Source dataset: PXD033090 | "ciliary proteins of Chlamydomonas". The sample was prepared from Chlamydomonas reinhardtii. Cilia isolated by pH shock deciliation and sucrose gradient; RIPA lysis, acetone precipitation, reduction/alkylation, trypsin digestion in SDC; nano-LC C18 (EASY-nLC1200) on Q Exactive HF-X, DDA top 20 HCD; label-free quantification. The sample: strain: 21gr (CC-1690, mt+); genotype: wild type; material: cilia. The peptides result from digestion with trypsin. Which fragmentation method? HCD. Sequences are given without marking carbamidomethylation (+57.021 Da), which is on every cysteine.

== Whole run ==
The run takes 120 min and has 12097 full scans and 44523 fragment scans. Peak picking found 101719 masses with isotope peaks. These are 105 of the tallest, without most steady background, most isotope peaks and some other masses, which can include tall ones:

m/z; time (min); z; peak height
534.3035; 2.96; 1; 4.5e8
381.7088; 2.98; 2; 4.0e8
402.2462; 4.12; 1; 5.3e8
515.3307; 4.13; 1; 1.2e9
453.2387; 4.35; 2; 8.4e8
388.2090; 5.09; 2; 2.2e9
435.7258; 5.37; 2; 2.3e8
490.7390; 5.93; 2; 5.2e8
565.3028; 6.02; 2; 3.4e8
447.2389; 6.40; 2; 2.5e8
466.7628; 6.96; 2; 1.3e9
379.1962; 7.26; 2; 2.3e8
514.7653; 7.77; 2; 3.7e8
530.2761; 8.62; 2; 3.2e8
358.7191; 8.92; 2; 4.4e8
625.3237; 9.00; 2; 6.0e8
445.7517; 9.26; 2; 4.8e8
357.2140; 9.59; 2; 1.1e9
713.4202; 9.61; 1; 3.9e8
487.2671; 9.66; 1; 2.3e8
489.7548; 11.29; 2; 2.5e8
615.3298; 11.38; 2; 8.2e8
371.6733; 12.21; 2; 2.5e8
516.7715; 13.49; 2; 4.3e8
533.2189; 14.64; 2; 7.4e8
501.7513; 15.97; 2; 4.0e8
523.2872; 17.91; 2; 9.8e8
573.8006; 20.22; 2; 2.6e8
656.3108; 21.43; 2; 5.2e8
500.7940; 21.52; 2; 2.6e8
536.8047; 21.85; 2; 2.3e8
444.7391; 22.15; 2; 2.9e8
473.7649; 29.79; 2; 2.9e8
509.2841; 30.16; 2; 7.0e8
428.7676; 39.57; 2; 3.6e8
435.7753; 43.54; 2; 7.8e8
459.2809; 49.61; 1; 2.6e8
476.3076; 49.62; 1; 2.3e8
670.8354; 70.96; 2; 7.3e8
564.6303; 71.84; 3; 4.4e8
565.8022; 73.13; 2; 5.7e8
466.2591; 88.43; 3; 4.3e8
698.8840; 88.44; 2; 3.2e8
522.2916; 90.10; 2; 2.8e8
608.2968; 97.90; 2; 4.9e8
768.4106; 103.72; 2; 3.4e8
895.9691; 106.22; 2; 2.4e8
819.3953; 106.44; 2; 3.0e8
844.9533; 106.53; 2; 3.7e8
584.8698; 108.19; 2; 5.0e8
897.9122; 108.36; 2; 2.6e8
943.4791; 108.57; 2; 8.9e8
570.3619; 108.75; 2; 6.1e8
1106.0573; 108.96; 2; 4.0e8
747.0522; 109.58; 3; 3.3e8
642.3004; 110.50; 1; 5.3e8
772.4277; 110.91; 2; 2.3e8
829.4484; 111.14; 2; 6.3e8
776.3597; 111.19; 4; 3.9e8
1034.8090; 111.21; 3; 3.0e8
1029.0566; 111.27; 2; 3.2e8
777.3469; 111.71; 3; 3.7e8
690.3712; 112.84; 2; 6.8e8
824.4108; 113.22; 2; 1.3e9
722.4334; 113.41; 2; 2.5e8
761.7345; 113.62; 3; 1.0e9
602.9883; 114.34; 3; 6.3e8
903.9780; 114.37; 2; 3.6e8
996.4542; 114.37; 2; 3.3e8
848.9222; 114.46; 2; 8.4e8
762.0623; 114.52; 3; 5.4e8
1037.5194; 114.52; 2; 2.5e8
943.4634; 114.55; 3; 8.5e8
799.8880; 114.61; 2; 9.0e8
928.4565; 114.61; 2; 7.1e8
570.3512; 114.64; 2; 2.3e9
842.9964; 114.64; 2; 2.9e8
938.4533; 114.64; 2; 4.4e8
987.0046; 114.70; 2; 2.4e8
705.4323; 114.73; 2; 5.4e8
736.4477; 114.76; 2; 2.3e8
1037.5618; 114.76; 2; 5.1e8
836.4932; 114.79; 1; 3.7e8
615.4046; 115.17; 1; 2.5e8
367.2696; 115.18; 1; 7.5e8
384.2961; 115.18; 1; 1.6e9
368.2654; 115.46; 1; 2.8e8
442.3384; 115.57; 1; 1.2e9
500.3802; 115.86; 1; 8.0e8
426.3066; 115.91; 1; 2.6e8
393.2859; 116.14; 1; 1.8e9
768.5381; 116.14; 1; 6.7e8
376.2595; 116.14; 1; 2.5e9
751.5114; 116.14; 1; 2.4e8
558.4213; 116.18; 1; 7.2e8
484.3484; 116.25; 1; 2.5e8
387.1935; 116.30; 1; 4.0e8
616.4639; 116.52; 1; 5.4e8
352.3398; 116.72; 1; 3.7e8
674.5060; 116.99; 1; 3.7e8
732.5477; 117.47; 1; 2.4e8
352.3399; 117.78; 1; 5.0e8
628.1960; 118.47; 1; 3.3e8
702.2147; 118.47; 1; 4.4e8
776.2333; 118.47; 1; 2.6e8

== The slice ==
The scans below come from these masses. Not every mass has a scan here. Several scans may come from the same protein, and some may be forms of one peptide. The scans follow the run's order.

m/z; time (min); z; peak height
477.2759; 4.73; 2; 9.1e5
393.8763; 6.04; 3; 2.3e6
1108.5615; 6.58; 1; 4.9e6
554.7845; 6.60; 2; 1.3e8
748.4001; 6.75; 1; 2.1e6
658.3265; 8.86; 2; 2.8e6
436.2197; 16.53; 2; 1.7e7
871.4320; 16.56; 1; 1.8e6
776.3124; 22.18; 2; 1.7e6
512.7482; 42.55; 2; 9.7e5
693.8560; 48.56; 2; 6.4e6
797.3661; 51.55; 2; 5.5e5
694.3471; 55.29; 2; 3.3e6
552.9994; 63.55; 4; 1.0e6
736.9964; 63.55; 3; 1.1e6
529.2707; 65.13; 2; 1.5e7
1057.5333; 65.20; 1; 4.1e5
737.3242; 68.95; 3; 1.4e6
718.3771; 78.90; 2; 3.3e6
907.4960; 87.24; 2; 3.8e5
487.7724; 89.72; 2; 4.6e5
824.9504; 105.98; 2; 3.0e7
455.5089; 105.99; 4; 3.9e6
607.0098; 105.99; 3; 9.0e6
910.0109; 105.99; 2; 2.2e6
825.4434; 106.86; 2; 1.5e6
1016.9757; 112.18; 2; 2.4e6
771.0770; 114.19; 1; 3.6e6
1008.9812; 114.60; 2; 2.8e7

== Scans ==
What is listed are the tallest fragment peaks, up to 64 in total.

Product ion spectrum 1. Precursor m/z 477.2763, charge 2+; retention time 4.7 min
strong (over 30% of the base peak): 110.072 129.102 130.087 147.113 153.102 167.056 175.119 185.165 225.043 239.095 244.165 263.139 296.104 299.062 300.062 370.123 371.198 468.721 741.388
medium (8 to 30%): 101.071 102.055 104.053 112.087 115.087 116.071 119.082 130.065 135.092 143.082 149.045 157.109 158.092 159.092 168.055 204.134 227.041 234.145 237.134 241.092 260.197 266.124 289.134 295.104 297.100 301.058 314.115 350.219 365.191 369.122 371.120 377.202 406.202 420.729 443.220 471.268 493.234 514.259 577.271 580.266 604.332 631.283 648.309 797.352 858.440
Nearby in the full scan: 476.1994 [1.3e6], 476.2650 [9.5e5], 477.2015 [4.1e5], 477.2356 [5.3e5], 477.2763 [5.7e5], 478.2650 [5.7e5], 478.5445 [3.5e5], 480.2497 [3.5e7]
Candidates:
* IVHQVTEK	0.99
Marked peaks: 101.071 -> Q immonium, 102.055 -> E immonium, 110.072 -> H immonium, 129.102 -> y1-H2O, 130.087 -> y1-NH3, 147.113 -> y1, 185.165 -> a2, 350.219 -> b3, 365.191 -> int. VHQ, 371.198 -> y6++, 377.202 -> y3, 420.729 -> y7++, 604.332 -> y5, 741.388 -> y6

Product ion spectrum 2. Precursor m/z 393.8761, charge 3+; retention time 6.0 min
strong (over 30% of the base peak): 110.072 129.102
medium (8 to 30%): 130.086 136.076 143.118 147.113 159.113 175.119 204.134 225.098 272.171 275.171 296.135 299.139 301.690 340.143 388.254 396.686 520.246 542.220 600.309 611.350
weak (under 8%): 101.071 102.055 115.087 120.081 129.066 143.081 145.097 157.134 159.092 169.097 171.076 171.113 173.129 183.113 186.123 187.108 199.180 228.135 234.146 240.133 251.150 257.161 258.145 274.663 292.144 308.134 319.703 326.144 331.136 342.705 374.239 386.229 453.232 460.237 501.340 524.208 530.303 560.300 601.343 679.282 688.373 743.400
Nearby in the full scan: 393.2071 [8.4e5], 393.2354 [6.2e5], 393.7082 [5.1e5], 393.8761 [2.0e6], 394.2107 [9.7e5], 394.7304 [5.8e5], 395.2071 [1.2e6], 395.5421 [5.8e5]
Candidates:
* HSTSEHLLAGK	0.99
Marked peaks: 101.071 -> int. AG-CO, 102.055 -> E immonium, 110.072 -> H immonium, 129.066 -> int. AG, 129.102 -> y1-H2O, 130.086 -> y1-NH3, 147.113 -> y1, 186.123 -> y2-H2O, 187.108 -> y2-NH3, 204.134 -> y2, 225.098 -> b2, 251.150 -> int. HL, 257.161 -> y3-H2O, 258.145 -> y3-NH3, 275.171 -> y3, 308.134 -> b3-H2O, 319.703 -> y6++, 326.144 -> b3, 331.136 -> b6-H2O++, 340.143 -> b6++, 388.254 -> y4, 396.686 -> b7++, 453.232 -> b8++, 501.340 -> y5, 524.208 -> b5-H2O, 542.220 -> b5, 679.282 -> b6

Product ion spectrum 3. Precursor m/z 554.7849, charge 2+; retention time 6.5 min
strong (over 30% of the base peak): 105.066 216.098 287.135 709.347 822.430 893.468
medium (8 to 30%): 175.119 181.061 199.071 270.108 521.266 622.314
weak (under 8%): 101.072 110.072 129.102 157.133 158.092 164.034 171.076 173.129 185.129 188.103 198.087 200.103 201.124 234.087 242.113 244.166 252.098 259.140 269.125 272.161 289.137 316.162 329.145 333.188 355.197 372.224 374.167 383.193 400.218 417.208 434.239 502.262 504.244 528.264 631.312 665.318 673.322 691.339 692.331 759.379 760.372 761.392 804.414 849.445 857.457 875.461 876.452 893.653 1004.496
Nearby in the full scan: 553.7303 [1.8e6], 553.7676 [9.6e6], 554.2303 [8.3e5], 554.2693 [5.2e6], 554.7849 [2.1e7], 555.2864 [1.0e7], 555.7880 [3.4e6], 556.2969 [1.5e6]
Candidates:
* SQAISTSTGTR	0.99
Marked peaks: 101.072 -> Q immonium, 157.133 -> int. AI-CO, 158.092 -> y1-NH3, 173.129 -> int. IS-CO, 175.119 -> y1, 185.129 -> int. AI, 188.103 -> a2, 198.087 -> b2-H2O, 199.071 -> b2-NH3, 200.103 -> int. QA, 201.124 -> int. IS, 216.098 -> b2, 259.140 -> a3, 269.125 -> b3-H2O, 270.108 -> b3-NH3, 272.161 -> int. AIS, 287.135 -> b3, 316.162 -> y3-NH3, 333.188 -> y3, 372.224 -> a4, 383.193 -> b4-NH3, 400.218 -> b4, 417.208 -> y4-NH3, 434.239 -> y4, 502.262 -> y10-H2O++, 504.244 -> y5-NH3, 521.266 -> y5, 622.314 -> y6, 691.339 -> y7-H2O, 709.347 -> y7, 804.414 -> y8-H2O, 822.430 -> y8, 875.461 -> y9-H2O, 893.468 -> y9, 1004.496 -> y10-NH3

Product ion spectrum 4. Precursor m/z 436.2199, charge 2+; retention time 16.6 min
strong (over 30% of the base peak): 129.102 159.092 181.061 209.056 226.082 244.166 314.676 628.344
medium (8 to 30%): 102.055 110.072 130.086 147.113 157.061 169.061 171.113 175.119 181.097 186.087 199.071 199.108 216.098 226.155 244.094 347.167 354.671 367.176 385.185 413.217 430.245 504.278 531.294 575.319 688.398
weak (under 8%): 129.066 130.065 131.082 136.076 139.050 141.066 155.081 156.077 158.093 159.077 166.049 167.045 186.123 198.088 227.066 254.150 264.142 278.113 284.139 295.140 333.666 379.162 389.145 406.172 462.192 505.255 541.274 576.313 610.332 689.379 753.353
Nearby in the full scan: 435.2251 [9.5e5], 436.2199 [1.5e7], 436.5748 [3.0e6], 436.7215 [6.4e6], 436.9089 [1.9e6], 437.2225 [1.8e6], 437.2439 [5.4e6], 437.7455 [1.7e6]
Candidates:
* ENPTWPK	0.85
Marked peaks: 102.055 -> a1, 129.102 -> y1-H2O, 130.086 -> y1-NH3, 147.113 -> y1, 159.092 -> W immonium, 171.113 -> int. PT-CO, 181.097 -> int. PT-H2O, 199.108 -> int. PT, 216.098 -> a2, 226.082 -> b2-H2O, 226.155 -> y2-H2O, 227.066 -> b2-NH3, 244.094 -> b2, 244.166 -> y2, 284.139 -> int. WP, 314.676 -> y5++, 367.176 -> int. PTW-H2O, 385.185 -> int. PTW, 413.217 -> y3-NH3, 430.245 -> y3, 531.294 -> y4, 610.332 -> y5-H2O, 628.344 -> y5

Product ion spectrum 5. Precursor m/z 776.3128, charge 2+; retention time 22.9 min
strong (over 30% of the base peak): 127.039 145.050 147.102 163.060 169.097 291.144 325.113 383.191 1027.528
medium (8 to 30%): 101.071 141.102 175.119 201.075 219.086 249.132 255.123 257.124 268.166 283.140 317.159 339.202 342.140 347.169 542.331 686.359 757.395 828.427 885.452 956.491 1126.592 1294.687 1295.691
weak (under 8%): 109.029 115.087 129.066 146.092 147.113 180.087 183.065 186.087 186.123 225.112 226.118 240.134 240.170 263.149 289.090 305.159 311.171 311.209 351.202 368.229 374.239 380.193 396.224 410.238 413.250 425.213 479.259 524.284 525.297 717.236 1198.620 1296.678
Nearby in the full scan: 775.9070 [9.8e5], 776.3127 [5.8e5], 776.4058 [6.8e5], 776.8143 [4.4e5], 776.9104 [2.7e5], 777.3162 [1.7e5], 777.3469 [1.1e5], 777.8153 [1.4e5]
Candidates: no peptide assigned
Some peaks fit a peptide that may have been co-isolated: AGQPAVAAGAAGTGPAGAR (2+), giving 129.066 -> b2, 175.119 -> y1, 257.124 -> b3, 425.213 -> b5, 524.284 -> b6, 686.359 -> y8, 757.395 -> y9, 828.427 -> y10, 885.452 -> y11, 956.491 -> y12, 1027.528 -> y13, 1126.592 -> y14, 1294.687 -> y16

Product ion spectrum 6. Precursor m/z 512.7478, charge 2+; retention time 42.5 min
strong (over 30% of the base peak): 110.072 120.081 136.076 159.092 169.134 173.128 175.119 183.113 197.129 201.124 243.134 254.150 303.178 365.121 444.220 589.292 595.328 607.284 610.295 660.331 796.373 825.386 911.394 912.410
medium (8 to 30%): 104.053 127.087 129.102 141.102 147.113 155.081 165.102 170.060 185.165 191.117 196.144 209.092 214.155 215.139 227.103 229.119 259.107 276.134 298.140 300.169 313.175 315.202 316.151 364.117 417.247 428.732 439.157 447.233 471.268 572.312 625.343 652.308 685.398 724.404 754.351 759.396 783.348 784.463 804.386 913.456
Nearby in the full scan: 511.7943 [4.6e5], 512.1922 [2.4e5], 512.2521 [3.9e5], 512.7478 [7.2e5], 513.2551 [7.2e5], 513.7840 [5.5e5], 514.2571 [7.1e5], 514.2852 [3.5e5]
Candidates:
* IDWYNSAR	0.85
* QLMSFDQR	0.10
Marked peaks under the best match: 136.076 -> Y immonium, 159.092 -> W immonium, 175.119 -> y1, 201.124 -> a2, 229.119 -> b2, 447.233 -> y4, 610.295 -> y5, 796.373 -> y6, 911.394 -> y7

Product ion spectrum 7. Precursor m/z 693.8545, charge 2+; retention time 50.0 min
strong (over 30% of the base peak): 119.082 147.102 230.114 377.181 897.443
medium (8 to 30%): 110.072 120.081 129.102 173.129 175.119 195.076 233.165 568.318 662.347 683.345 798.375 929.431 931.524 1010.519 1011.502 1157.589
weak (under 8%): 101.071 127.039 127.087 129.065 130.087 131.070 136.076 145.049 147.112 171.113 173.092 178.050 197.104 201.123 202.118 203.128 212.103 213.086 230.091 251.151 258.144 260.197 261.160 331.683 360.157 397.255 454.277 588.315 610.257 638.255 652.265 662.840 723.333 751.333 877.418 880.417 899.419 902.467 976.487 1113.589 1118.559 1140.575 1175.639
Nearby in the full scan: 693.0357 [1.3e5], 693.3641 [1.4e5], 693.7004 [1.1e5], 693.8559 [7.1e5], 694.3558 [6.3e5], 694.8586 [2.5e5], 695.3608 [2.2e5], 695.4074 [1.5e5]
Candidates:
* TQFIVDDNGHLK	0.99
Marked peaks: 101.071 -> Q immonium, 110.072 -> H immonium, 120.081 -> F immonium, 129.102 -> y1-H2O, 130.087 -> y1-NH3, 147.112 -> y1, 202.118 -> a2, 212.103 -> b2-H2O, 213.086 -> b2-NH3, 230.114 -> b2, 233.165 -> int. FI-CO, 251.151 -> int. HL, 260.197 -> y2, 261.160 -> int. FI, 360.157 -> b3-NH3, 377.181 -> b3, 397.255 -> y3, 454.277 -> y4, 568.318 -> y5, 683.345 -> y6, 798.375 -> y7, 880.417 -> y8-NH3, 897.443 -> y8, 1010.519 -> y9, 1140.575 -> y10-NH3, 1157.589 -> y10

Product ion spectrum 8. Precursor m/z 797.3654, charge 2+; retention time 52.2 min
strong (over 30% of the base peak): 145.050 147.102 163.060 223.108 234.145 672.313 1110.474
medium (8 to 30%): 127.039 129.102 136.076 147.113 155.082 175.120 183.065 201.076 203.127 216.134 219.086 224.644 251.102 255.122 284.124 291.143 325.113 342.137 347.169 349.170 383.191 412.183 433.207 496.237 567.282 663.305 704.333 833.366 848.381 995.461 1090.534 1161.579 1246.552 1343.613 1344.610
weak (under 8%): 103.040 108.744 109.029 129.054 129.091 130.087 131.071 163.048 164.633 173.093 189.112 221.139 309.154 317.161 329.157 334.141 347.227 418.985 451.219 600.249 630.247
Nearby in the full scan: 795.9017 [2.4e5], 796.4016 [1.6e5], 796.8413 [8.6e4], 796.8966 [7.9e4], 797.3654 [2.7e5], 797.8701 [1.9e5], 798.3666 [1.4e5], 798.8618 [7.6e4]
Candidates:
* SYPGEQVEHAFN[Deamidated]SK	0.99
Marked peaks: 129.102 -> y1-H2O, 130.087 -> y1-NH3, 136.076 -> Y immonium, 147.113 -> y1, 216.134 -> y2-H2O, 223.108 -> a2, 234.145 -> y2, 251.102 -> b2, 284.124 -> int. PGE, 334.141 -> int. AFN[Deamidated], 349.170 -> y3, 412.183 -> int. PGEQ, 496.237 -> y4, 567.282 -> y5, 663.305 -> y12-H2O++, 672.313 -> y12++, 704.333 -> y6, 833.366 -> y7, 1246.552 -> y11, 1343.613 -> y12, 1344.610 -> y12 iso1

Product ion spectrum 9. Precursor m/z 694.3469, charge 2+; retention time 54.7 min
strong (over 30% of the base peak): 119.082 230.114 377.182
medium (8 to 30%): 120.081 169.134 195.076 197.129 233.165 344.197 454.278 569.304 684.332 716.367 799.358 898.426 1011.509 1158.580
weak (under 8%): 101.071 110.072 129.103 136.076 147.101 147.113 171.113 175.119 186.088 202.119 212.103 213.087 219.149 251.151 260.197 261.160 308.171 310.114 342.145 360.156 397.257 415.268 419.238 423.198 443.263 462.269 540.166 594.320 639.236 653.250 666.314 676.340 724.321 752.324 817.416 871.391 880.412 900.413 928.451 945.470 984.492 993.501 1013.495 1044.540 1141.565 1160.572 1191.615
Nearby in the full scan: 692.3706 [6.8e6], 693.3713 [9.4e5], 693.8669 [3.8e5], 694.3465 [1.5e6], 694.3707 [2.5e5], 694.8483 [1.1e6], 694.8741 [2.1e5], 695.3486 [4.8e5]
Against scan 7, the neutral mass is about 0.98 Da heavier. Recurring here: scan 7's b2, b3, y1, y2, y3 and y4. Shifted by that mass: scan 7's y5 to 569.304, y6 to 684.332, y7 to 799.358, y8 to 898.426, y9 to 1011.509.
Candidates:
* TQFIVDDN[Deamidated]GHLK	0.99
Marked peaks: 101.071 -> Q immonium, 110.072 -> H immonium, 120.081 -> F immonium, 129.103 -> y1-H2O, 147.113 -> y1, 202.119 -> a2, 212.103 -> b2-H2O, 213.087 -> b2-NH3, 230.114 -> b2, 233.165 -> int. FI-CO, 251.151 -> int. HL, 260.197 -> y2, 261.160 -> int. FI, 308.171 -> int. GHL, 310.114 -> int. N[Deamidated]GH, 360.156 -> b3-NH3, 377.182 -> b3, 397.257 -> y3, 423.198 -> int. N[Deamidated]GHL, 454.278 -> y4, 569.304 -> y5, 666.314 -> y6-H2O, 684.332 -> y6, 799.358 -> y7, 880.412 -> y8-H2O, 898.426 -> y8, 993.501 -> y9-H2O, 1011.509 -> y9, 1158.580 -> y10

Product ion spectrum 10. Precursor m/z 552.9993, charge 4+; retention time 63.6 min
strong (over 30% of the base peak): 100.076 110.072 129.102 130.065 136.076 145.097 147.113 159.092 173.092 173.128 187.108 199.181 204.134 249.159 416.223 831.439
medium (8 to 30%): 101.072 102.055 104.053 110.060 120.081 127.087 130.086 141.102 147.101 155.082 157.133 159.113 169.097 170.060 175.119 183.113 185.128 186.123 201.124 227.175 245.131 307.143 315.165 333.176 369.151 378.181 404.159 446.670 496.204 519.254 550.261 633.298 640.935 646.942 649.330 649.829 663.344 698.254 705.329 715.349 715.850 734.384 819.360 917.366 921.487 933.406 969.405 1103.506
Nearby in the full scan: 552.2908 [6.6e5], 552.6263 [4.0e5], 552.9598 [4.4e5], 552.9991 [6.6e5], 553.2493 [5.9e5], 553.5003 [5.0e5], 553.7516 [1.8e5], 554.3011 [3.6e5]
Candidates:
* ATVSGDHWDHGLNGENWEGK	0.99
Marked peaks: 102.055 -> E immonium, 110.072 -> H immonium, 129.102 -> y1-H2O, 130.086 -> y1-NH3, 145.097 -> a2, 147.113 -> y1, 155.082 -> b2-H2O, 159.092 -> W immonium, 173.092 -> b2, 186.123 -> y2-H2O, 187.108 -> y2-NH3, 204.134 -> y2, 315.165 -> y3-H2O, 333.176 -> y3, 519.254 -> y4, 633.298 -> y5, 819.360 -> y7, 933.406 -> y8, 969.405 -> b9, 1103.506 -> y10

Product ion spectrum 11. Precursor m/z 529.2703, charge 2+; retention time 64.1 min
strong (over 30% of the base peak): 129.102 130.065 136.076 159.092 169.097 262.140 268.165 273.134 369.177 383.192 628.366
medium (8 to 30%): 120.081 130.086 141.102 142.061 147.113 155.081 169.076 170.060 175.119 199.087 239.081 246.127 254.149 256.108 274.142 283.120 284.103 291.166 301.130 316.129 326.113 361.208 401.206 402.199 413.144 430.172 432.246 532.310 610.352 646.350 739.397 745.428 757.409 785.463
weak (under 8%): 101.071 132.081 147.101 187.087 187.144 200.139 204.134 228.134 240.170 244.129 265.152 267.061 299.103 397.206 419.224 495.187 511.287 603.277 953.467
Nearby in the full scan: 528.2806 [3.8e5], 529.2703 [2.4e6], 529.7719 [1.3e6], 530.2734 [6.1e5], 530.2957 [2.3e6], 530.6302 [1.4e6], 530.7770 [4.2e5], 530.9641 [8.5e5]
Candidates:
* NWEVPAVDK	0.99
Marked peaks: 129.102 -> y1-H2O, 130.086 -> y1-NH3, 147.113 -> y1, 159.092 -> W immonium, 244.129 -> y2-H2O, 262.140 -> y2, 265.152 -> y5++, 268.165 -> int. VPA, 273.134 -> a2, 283.120 -> b2-H2O, 284.103 -> b2-NH3, 301.130 -> b2, 361.208 -> y3, 383.192 -> int. PAVD, 397.206 -> int. EVPA, 413.144 -> b3-NH3, 430.172 -> b3, 432.246 -> y4, 511.287 -> y5-H2O, 610.352 -> y6-H2O, 628.366 -> y6, 739.397 -> y7-H2O, 757.409 -> y7

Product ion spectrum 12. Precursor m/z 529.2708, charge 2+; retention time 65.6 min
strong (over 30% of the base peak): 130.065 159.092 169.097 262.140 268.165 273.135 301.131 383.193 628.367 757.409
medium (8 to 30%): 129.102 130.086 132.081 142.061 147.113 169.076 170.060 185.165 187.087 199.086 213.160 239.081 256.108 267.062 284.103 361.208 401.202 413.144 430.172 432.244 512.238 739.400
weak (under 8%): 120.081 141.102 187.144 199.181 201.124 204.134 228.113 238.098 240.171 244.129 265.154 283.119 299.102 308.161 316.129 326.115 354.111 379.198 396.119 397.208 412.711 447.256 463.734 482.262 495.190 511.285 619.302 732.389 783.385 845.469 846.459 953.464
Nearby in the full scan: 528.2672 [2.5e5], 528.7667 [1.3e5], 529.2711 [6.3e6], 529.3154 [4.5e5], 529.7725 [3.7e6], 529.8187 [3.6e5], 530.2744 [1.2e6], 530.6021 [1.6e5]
The same precursor as scan 11, but 2 min later. Recurring here: scan 11's b3, y1, y2, y3, y4, y5++, y6 and y7.
Candidates:
* NWEVPAVDK	0.99
Marked peaks: 129.102 -> y1-H2O, 130.086 -> y1-NH3, 141.102 -> int. PA-CO, 147.113 -> y1, 159.092 -> W immonium, 169.097 -> int. PA, 244.129 -> y2-H2O, 262.140 -> y2, 265.154 -> y5++, 268.165 -> int. VPA, 273.135 -> a2, 283.119 -> b2-H2O, 284.103 -> b2-NH3, 301.131 -> b2, 316.129 -> int. WE, 361.208 -> y3, 383.193 -> int. PAVD, 397.208 -> int. EVPA, 413.144 -> b3-NH3, 430.172 -> b3, 432.244 -> y4, 463.734 -> y8-NH3++, 511.285 -> y5-H2O, 628.367 -> y6, 739.400 -> y7-H2O, 757.409 -> y7

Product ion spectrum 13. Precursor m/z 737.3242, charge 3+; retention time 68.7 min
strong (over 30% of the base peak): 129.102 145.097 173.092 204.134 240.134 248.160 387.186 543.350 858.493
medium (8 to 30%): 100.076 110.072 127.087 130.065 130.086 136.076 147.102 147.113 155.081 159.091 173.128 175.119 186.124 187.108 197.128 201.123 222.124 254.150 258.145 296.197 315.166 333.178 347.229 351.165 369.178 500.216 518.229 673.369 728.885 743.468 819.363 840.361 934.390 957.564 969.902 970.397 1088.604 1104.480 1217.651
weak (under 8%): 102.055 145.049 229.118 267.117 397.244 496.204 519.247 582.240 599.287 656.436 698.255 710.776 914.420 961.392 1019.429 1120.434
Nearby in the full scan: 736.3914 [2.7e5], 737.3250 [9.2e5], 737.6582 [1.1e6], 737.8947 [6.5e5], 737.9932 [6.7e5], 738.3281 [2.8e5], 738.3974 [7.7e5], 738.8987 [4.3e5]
Relative to scan 10, the neutral mass is about 0.98 Da heavier. Recurring here: that scan's b2, y1, y2, y3, y4 and y7. Shifted by that mass: scan 10's y8 to 934.390, y10 to 1104.480.
Candidates:
* ATVSGDHWDHGLN[Deamidated]GENWEGK	0.98
Marked peaks: 102.055 -> E immonium, 110.072 -> H immonium, 129.102 -> y1-H2O, 130.086 -> y1-NH3, 145.097 -> a2, 147.113 -> y1, 155.081 -> b2-H2O, 159.091 -> W immonium, 173.092 -> b2, 186.124 -> y2-H2O, 187.108 -> y2-NH3, 204.134 -> y2, 254.150 -> b3-H2O, 315.166 -> y3-H2O, 333.178 -> y3, 519.247 -> y4, 582.240 -> b11++, 819.363 -> y7, 840.361 -> y14++, 934.390 -> y8, 961.392 -> y17-NH3++, 969.902 -> y17++, 970.397 -> y17++ iso1, 1019.429 -> y18++, 1104.480 -> y10

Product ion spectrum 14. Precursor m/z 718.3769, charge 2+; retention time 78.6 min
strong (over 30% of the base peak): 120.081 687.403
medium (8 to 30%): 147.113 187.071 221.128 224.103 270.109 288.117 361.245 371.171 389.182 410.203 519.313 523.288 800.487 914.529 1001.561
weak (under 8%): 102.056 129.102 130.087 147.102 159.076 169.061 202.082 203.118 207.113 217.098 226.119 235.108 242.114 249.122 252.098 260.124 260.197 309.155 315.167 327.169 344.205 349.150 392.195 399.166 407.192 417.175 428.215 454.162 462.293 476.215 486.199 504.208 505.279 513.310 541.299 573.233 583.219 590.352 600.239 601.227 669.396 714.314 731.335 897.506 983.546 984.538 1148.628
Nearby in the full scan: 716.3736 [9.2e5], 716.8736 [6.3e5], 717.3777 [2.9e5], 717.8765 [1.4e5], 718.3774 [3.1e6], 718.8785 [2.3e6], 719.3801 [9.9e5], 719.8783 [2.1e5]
Candidates:
* EGTFSNLPAGTTIK	0.99
Marked peaks: 102.056 -> a1, 120.081 -> F immonium, 129.102 -> y1-H2O, 130.087 -> y1-NH3, 147.113 -> y1, 159.076 -> a2, 169.061 -> b2-H2O, 187.071 -> b2, 202.082 -> int. SN, 207.113 -> int. FS-CO, 217.098 -> int. FS-H2O, 221.128 -> int. TF-CO, 226.119 -> int. PAG, 235.108 -> int. FS, 249.122 -> int. TF, 260.124 -> a3, 260.197 -> y2, 270.109 -> b3-H2O, 288.117 -> b3, 315.167 -> int. SNL, 344.205 -> y7++, 349.150 -> int. FSN, 361.245 -> y3, 417.175 -> b4-H2O, 428.215 -> int. PAGTT, 462.293 -> y4, 504.208 -> b5-H2O, 519.313 -> y5, 541.299 -> int. PAGTTI, 590.352 -> y6, 669.396 -> y7-H2O, 687.403 -> y7, 731.335 -> b7-H2O, 800.487 -> y8, 897.506 -> y9-NH3, 914.529 -> y9, 983.546 -> y10-H2O, 984.538 -> y10-NH3, 1001.561 -> y10, 1148.628 -> y11

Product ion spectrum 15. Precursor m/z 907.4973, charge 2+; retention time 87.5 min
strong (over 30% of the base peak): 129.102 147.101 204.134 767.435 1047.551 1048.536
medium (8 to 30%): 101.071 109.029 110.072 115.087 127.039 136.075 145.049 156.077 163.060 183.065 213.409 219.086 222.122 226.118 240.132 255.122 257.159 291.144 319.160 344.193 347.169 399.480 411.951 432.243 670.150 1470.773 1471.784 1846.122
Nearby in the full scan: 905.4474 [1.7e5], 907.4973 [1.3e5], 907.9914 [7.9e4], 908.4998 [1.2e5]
Candidates:
* KQSPINVPQYQVLDGK	0.90
Marked peaks: 101.071 -> Q immonium, 129.102 -> y1-H2O, 136.075 -> Y immonium, 204.134 -> y2, 240.132 -> b2-NH3, 257.159 -> b2, 319.160 -> y3, 344.193 -> b3, 432.243 -> y4, 767.435 -> b7, 1047.551 -> y9, 1470.773 -> y13, 1471.784 -> y13 iso1

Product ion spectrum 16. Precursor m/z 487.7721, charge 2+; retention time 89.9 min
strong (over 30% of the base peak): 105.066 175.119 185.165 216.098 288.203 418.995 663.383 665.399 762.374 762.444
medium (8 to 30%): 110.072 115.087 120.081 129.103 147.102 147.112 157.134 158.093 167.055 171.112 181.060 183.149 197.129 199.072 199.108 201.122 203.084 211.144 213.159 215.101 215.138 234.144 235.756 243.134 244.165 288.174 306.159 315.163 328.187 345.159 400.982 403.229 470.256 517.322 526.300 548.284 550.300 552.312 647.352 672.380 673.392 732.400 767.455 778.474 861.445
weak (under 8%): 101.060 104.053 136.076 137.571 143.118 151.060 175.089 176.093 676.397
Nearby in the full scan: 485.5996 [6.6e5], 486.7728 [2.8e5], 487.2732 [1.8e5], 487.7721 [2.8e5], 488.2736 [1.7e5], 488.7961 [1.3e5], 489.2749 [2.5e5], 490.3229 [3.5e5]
Candidates:
* IVDVLEMR	0.99
Marked peaks: 104.053 -> M immonium, 158.093 -> y1-NH3, 175.119 -> y1, 185.165 -> a2, 213.159 -> b2, 306.159 -> y2, 328.187 -> b3, 548.284 -> y4, 647.352 -> y5, 762.374 -> y6, 861.445 -> y7

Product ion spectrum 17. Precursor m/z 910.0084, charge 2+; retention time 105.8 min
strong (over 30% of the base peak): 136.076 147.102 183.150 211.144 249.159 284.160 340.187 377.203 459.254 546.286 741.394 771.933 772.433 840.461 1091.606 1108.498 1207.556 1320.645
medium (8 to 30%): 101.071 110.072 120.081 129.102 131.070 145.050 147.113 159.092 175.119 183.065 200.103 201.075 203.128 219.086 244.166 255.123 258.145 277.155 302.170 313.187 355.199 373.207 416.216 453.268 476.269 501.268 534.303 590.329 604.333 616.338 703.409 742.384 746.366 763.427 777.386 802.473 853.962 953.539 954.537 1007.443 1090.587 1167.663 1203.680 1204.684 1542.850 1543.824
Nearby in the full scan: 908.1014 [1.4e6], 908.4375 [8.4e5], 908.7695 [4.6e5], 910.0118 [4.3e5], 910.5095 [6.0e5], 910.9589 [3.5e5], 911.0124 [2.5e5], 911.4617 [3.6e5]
Compared with scan 1, the neutral mass is about 865.46 Da heavier. Recurring here: scan 1's y1, y3, y5 and y6.
Candidates:
* IYPLELHIVHQVTEK	0.99
Marked peaks: 101.071 -> Q immonium, 110.072 -> H immonium, 129.102 -> y1-H2O, 136.076 -> Y immonium, 147.113 -> y1, 249.159 -> a2, 258.145 -> y2-H2O, 277.155 -> b2, 340.187 -> int. PLE, 377.203 -> y3, 453.268 -> int. PLEL, 459.254 -> y4-NH3, 476.269 -> y4, 590.329 -> int. PLELH, 604.333 -> y5, 616.338 -> b5, 703.409 -> int. PLELHI, 741.394 -> y6, 763.427 -> b13-H2O++, 771.933 -> y13++, 772.433 -> b13++, 840.461 -> y7, 953.539 -> y8, 954.537 -> y8 iso1, 1090.587 -> y9, 1203.680 -> y10, 1204.684 -> y10 iso1, 1542.850 -> y13
Probable second peptide in the scan: TSLAQLVTTCAESPNTK (2+), giving 302.170 -> b3, 373.207 -> b4, 501.268 -> b5, 546.286 -> y5, 746.366 -> y7, 1007.443 -> y9, 1108.498 -> y10, 1207.556 -> y11, 1320.645 -> y12

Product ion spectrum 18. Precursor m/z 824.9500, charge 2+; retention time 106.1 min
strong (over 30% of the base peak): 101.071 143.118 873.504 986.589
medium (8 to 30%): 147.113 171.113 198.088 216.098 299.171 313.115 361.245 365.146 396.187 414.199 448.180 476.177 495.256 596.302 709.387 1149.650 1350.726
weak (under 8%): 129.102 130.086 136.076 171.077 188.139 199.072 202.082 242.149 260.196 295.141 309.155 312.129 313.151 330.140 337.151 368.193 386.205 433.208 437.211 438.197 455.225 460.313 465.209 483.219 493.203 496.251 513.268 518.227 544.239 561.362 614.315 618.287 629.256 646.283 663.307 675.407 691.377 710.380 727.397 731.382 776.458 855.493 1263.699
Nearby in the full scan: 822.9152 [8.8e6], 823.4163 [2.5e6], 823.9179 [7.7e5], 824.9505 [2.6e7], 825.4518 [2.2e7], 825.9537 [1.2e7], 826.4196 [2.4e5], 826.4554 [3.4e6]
Candidates:
* GIQSNYLPTNTVTLK	0.99
Marked peaks: 101.071 -> Q immonium, 129.102 -> y1-H2O, 130.086 -> y1-NH3, 136.076 -> Y immonium, 143.118 -> a2, 147.113 -> y1, 171.113 -> b2, 198.088 -> int. QS-H2O, 202.082 -> int. SN, 216.098 -> int. QS, 242.149 -> int. IQ, 260.196 -> y2, 295.141 -> int. PTN-H2O, 299.171 -> b3, 312.129 -> int. QSN-H2O, 313.151 -> int. PTN, 330.140 -> int. QSN, 361.245 -> y3, 365.146 -> int. SNY, 368.193 -> b4-H2O, 386.205 -> b4, 414.199 -> int. PTNT, 460.313 -> y4, 483.219 -> b5-NH3, 493.203 -> int. QSNY, 513.268 -> int. PTNTV, 561.362 -> y5, 614.315 -> int. PTNTVT, 646.283 -> b6-NH3, 663.307 -> b6, 675.407 -> y6, 731.382 -> y13-NH3++, 776.458 -> y7, 855.493 -> y8-H2O, 873.504 -> y8, 986.589 -> y9, 1149.650 -> y10, 1263.699 -> y11, 1350.726 -> y12

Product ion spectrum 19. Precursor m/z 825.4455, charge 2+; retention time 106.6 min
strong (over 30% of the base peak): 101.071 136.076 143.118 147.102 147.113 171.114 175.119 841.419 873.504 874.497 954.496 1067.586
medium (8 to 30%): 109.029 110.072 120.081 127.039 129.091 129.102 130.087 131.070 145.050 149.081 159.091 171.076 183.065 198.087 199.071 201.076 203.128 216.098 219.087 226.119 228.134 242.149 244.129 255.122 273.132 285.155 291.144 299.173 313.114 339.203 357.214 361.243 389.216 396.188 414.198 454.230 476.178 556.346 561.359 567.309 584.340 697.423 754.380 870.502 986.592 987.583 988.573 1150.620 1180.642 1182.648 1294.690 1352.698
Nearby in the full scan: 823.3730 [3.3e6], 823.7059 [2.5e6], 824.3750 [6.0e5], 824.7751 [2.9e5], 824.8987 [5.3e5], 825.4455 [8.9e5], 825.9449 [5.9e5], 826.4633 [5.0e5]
Candidates:
* GIQSNYLPTN[Deamidated]TVTLK	0.50
* GIQSN[Deamidated]YLPTNTVTLK	0.35
Marked peaks under the best match: 101.071 -> Q immonium, 129.102 -> y1-H2O, 130.087 -> y1-NH3, 136.076 -> Y immonium, 143.118 -> a2, 147.113 -> y1, 171.114 -> b2, 299.173 -> b3, 361.243 -> y3, 389.216 -> y7++, 561.359 -> y5, 567.309 -> y10-NH3++, 874.497 -> y8, 987.583 -> y9, 1150.620 -> y10

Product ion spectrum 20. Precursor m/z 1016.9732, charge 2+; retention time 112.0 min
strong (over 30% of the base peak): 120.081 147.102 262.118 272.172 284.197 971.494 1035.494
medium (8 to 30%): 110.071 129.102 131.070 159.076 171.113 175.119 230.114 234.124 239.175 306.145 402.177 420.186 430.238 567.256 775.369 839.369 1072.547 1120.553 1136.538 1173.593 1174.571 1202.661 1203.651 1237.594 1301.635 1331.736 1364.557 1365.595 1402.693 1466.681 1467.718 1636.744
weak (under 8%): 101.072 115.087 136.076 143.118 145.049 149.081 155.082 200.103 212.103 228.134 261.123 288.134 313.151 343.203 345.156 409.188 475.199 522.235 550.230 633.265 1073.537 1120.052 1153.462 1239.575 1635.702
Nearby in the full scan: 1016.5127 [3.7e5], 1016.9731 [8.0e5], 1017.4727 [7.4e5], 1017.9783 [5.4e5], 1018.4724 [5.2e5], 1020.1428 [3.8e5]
Candidates:
* SAFNFTQTTPVFM[Oxidation]DSAPR	0.99
Marked peaks: 101.072 -> Q immonium, 120.081 -> F immonium, 159.076 -> b2, 175.119 -> y1, 272.172 -> y2, 288.134 -> b3-H2O, 306.145 -> b3, 343.203 -> y3, 402.177 -> b4-H2O, 409.188 -> int. FNF, 420.186 -> b4, 430.238 -> y4, 550.230 -> b5-NH3, 567.256 -> b5, 775.369 -> y7-CH4SO, 839.369 -> y7, 971.494 -> y9-CH4SO, 1035.494 -> y9, 1072.547 -> y10-CH4SO, 1136.538 -> y10, 1173.593 -> y11-CH4SO, 1237.594 -> y11, 1402.693 -> y13-CH4SO, 1466.681 -> y13

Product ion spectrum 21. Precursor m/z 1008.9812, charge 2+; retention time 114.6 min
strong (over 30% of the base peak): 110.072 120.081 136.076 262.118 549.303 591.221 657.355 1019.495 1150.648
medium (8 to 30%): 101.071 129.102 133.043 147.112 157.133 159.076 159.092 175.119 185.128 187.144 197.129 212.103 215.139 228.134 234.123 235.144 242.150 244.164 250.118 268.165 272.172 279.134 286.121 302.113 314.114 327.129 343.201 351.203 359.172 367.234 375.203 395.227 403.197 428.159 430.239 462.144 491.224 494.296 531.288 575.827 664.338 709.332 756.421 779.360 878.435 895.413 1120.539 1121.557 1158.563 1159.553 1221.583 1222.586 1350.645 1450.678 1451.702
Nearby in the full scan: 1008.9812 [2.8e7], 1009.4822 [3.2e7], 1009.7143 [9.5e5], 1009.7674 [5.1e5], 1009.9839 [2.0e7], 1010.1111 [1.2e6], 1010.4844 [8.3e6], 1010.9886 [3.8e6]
Compared with scan 20, the neutral mass is about 15.98 Da lighter. Shared peaks include scan 20's b2, y1, y2 and y4. Moved by the same mass: scan 20's y9 to 1019.495, y10 to 1120.539, y13 to 1450.678.
Candidates:
* SAFNFTQTTPVFMDSAPR	0.90
Marked peaks: 101.071 -> Q immonium, 120.081 -> F immonium, 159.076 -> b2, 175.119 -> y1, 272.172 -> y2, 430.239 -> y4, 1019.495 -> y9, 1120.539 -> y10, 1221.583 -> y11, 1450.678 -> y13

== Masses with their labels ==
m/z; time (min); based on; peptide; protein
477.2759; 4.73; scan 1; IVHQVTEK; CAH1
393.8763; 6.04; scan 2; HSTSEHLLAGK; CAH1 (or a close relative)
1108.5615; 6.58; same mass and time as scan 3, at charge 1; SQAISTSTGTR; CFAP126
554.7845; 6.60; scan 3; SQAISTSTGTR; CFAP126
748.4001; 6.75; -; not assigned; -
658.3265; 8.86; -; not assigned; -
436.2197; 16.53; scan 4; ENPTWPK; CFAP126
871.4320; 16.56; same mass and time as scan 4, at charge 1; ENPTWPK; CFAP126
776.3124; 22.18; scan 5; not assigned; -
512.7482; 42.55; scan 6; IDWYNSAR; Pherophorin domain-containing protein (A0A2K3E425)
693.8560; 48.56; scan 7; TQFIVDDNGHLK; CFAP126
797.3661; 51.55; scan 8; SYPGEQVEHAFN[Deamidated]SK; CFAP126
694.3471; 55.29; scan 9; TQFIVDDN[Deamidated]GHLK; CFAP126
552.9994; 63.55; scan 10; ATVSGDHWDHGLNGENWEGK; CAH1
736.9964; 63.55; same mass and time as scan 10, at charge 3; ATVSGDHWDHGLNGENWEGK; CAH1
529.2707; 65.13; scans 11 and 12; NWEVPAVDK; CFAP126
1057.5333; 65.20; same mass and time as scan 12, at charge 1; NWEVPAVDK; CFAP126
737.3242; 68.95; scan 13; ATVSGDHWDHGLN[Deamidated]GENWEGK; CAH1
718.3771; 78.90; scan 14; EGTFSNLPAGTTIK; CAH1
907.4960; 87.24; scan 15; KQSPINVPQYQVLDGK; CAH1
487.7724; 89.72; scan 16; IVDVLEMR; CAH1 (or a close relative)
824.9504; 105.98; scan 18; GIQSNYLPTNTVTLK; CFAP126
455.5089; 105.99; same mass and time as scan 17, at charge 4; IYPLELHIVHQVTEK; CAH1
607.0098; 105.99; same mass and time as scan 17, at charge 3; IYPLELHIVHQVTEK; CAH1
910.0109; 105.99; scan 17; IYPLELHIVHQVTEK; CAH1
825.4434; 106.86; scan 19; GIQSNYLPTN[Deamidated]TVTLK (site uncertain); CFAP126
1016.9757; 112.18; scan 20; SAFNFTQTTPVFM[Oxidation]DSAPR; CFAP126
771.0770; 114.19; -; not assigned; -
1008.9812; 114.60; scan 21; SAFNFTQTTPVFMDSAPR; CFAP126

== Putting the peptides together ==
- Scans 1, 2, 10, 13, 14, 15, 16 and 17: 7 peptides of Carbonic anhydrase 1 (CAH1, P20507). These scans cover residues 33-52, 66-81, 140-147, 165-190 and 228-241 of its 377 residues. 2 of the peptides could also come from a close relative.
- Scans 3, 4, 7, 8, 9, 11, 12, 18, 19, 20 and 21: 7 peptides of Protein Flattop homolog (CFAP126, A8IVJ1). These scans cover residues 4-17, 21-40, 51-62, 71-88, 92-98 and 108-122 of its 137 residues.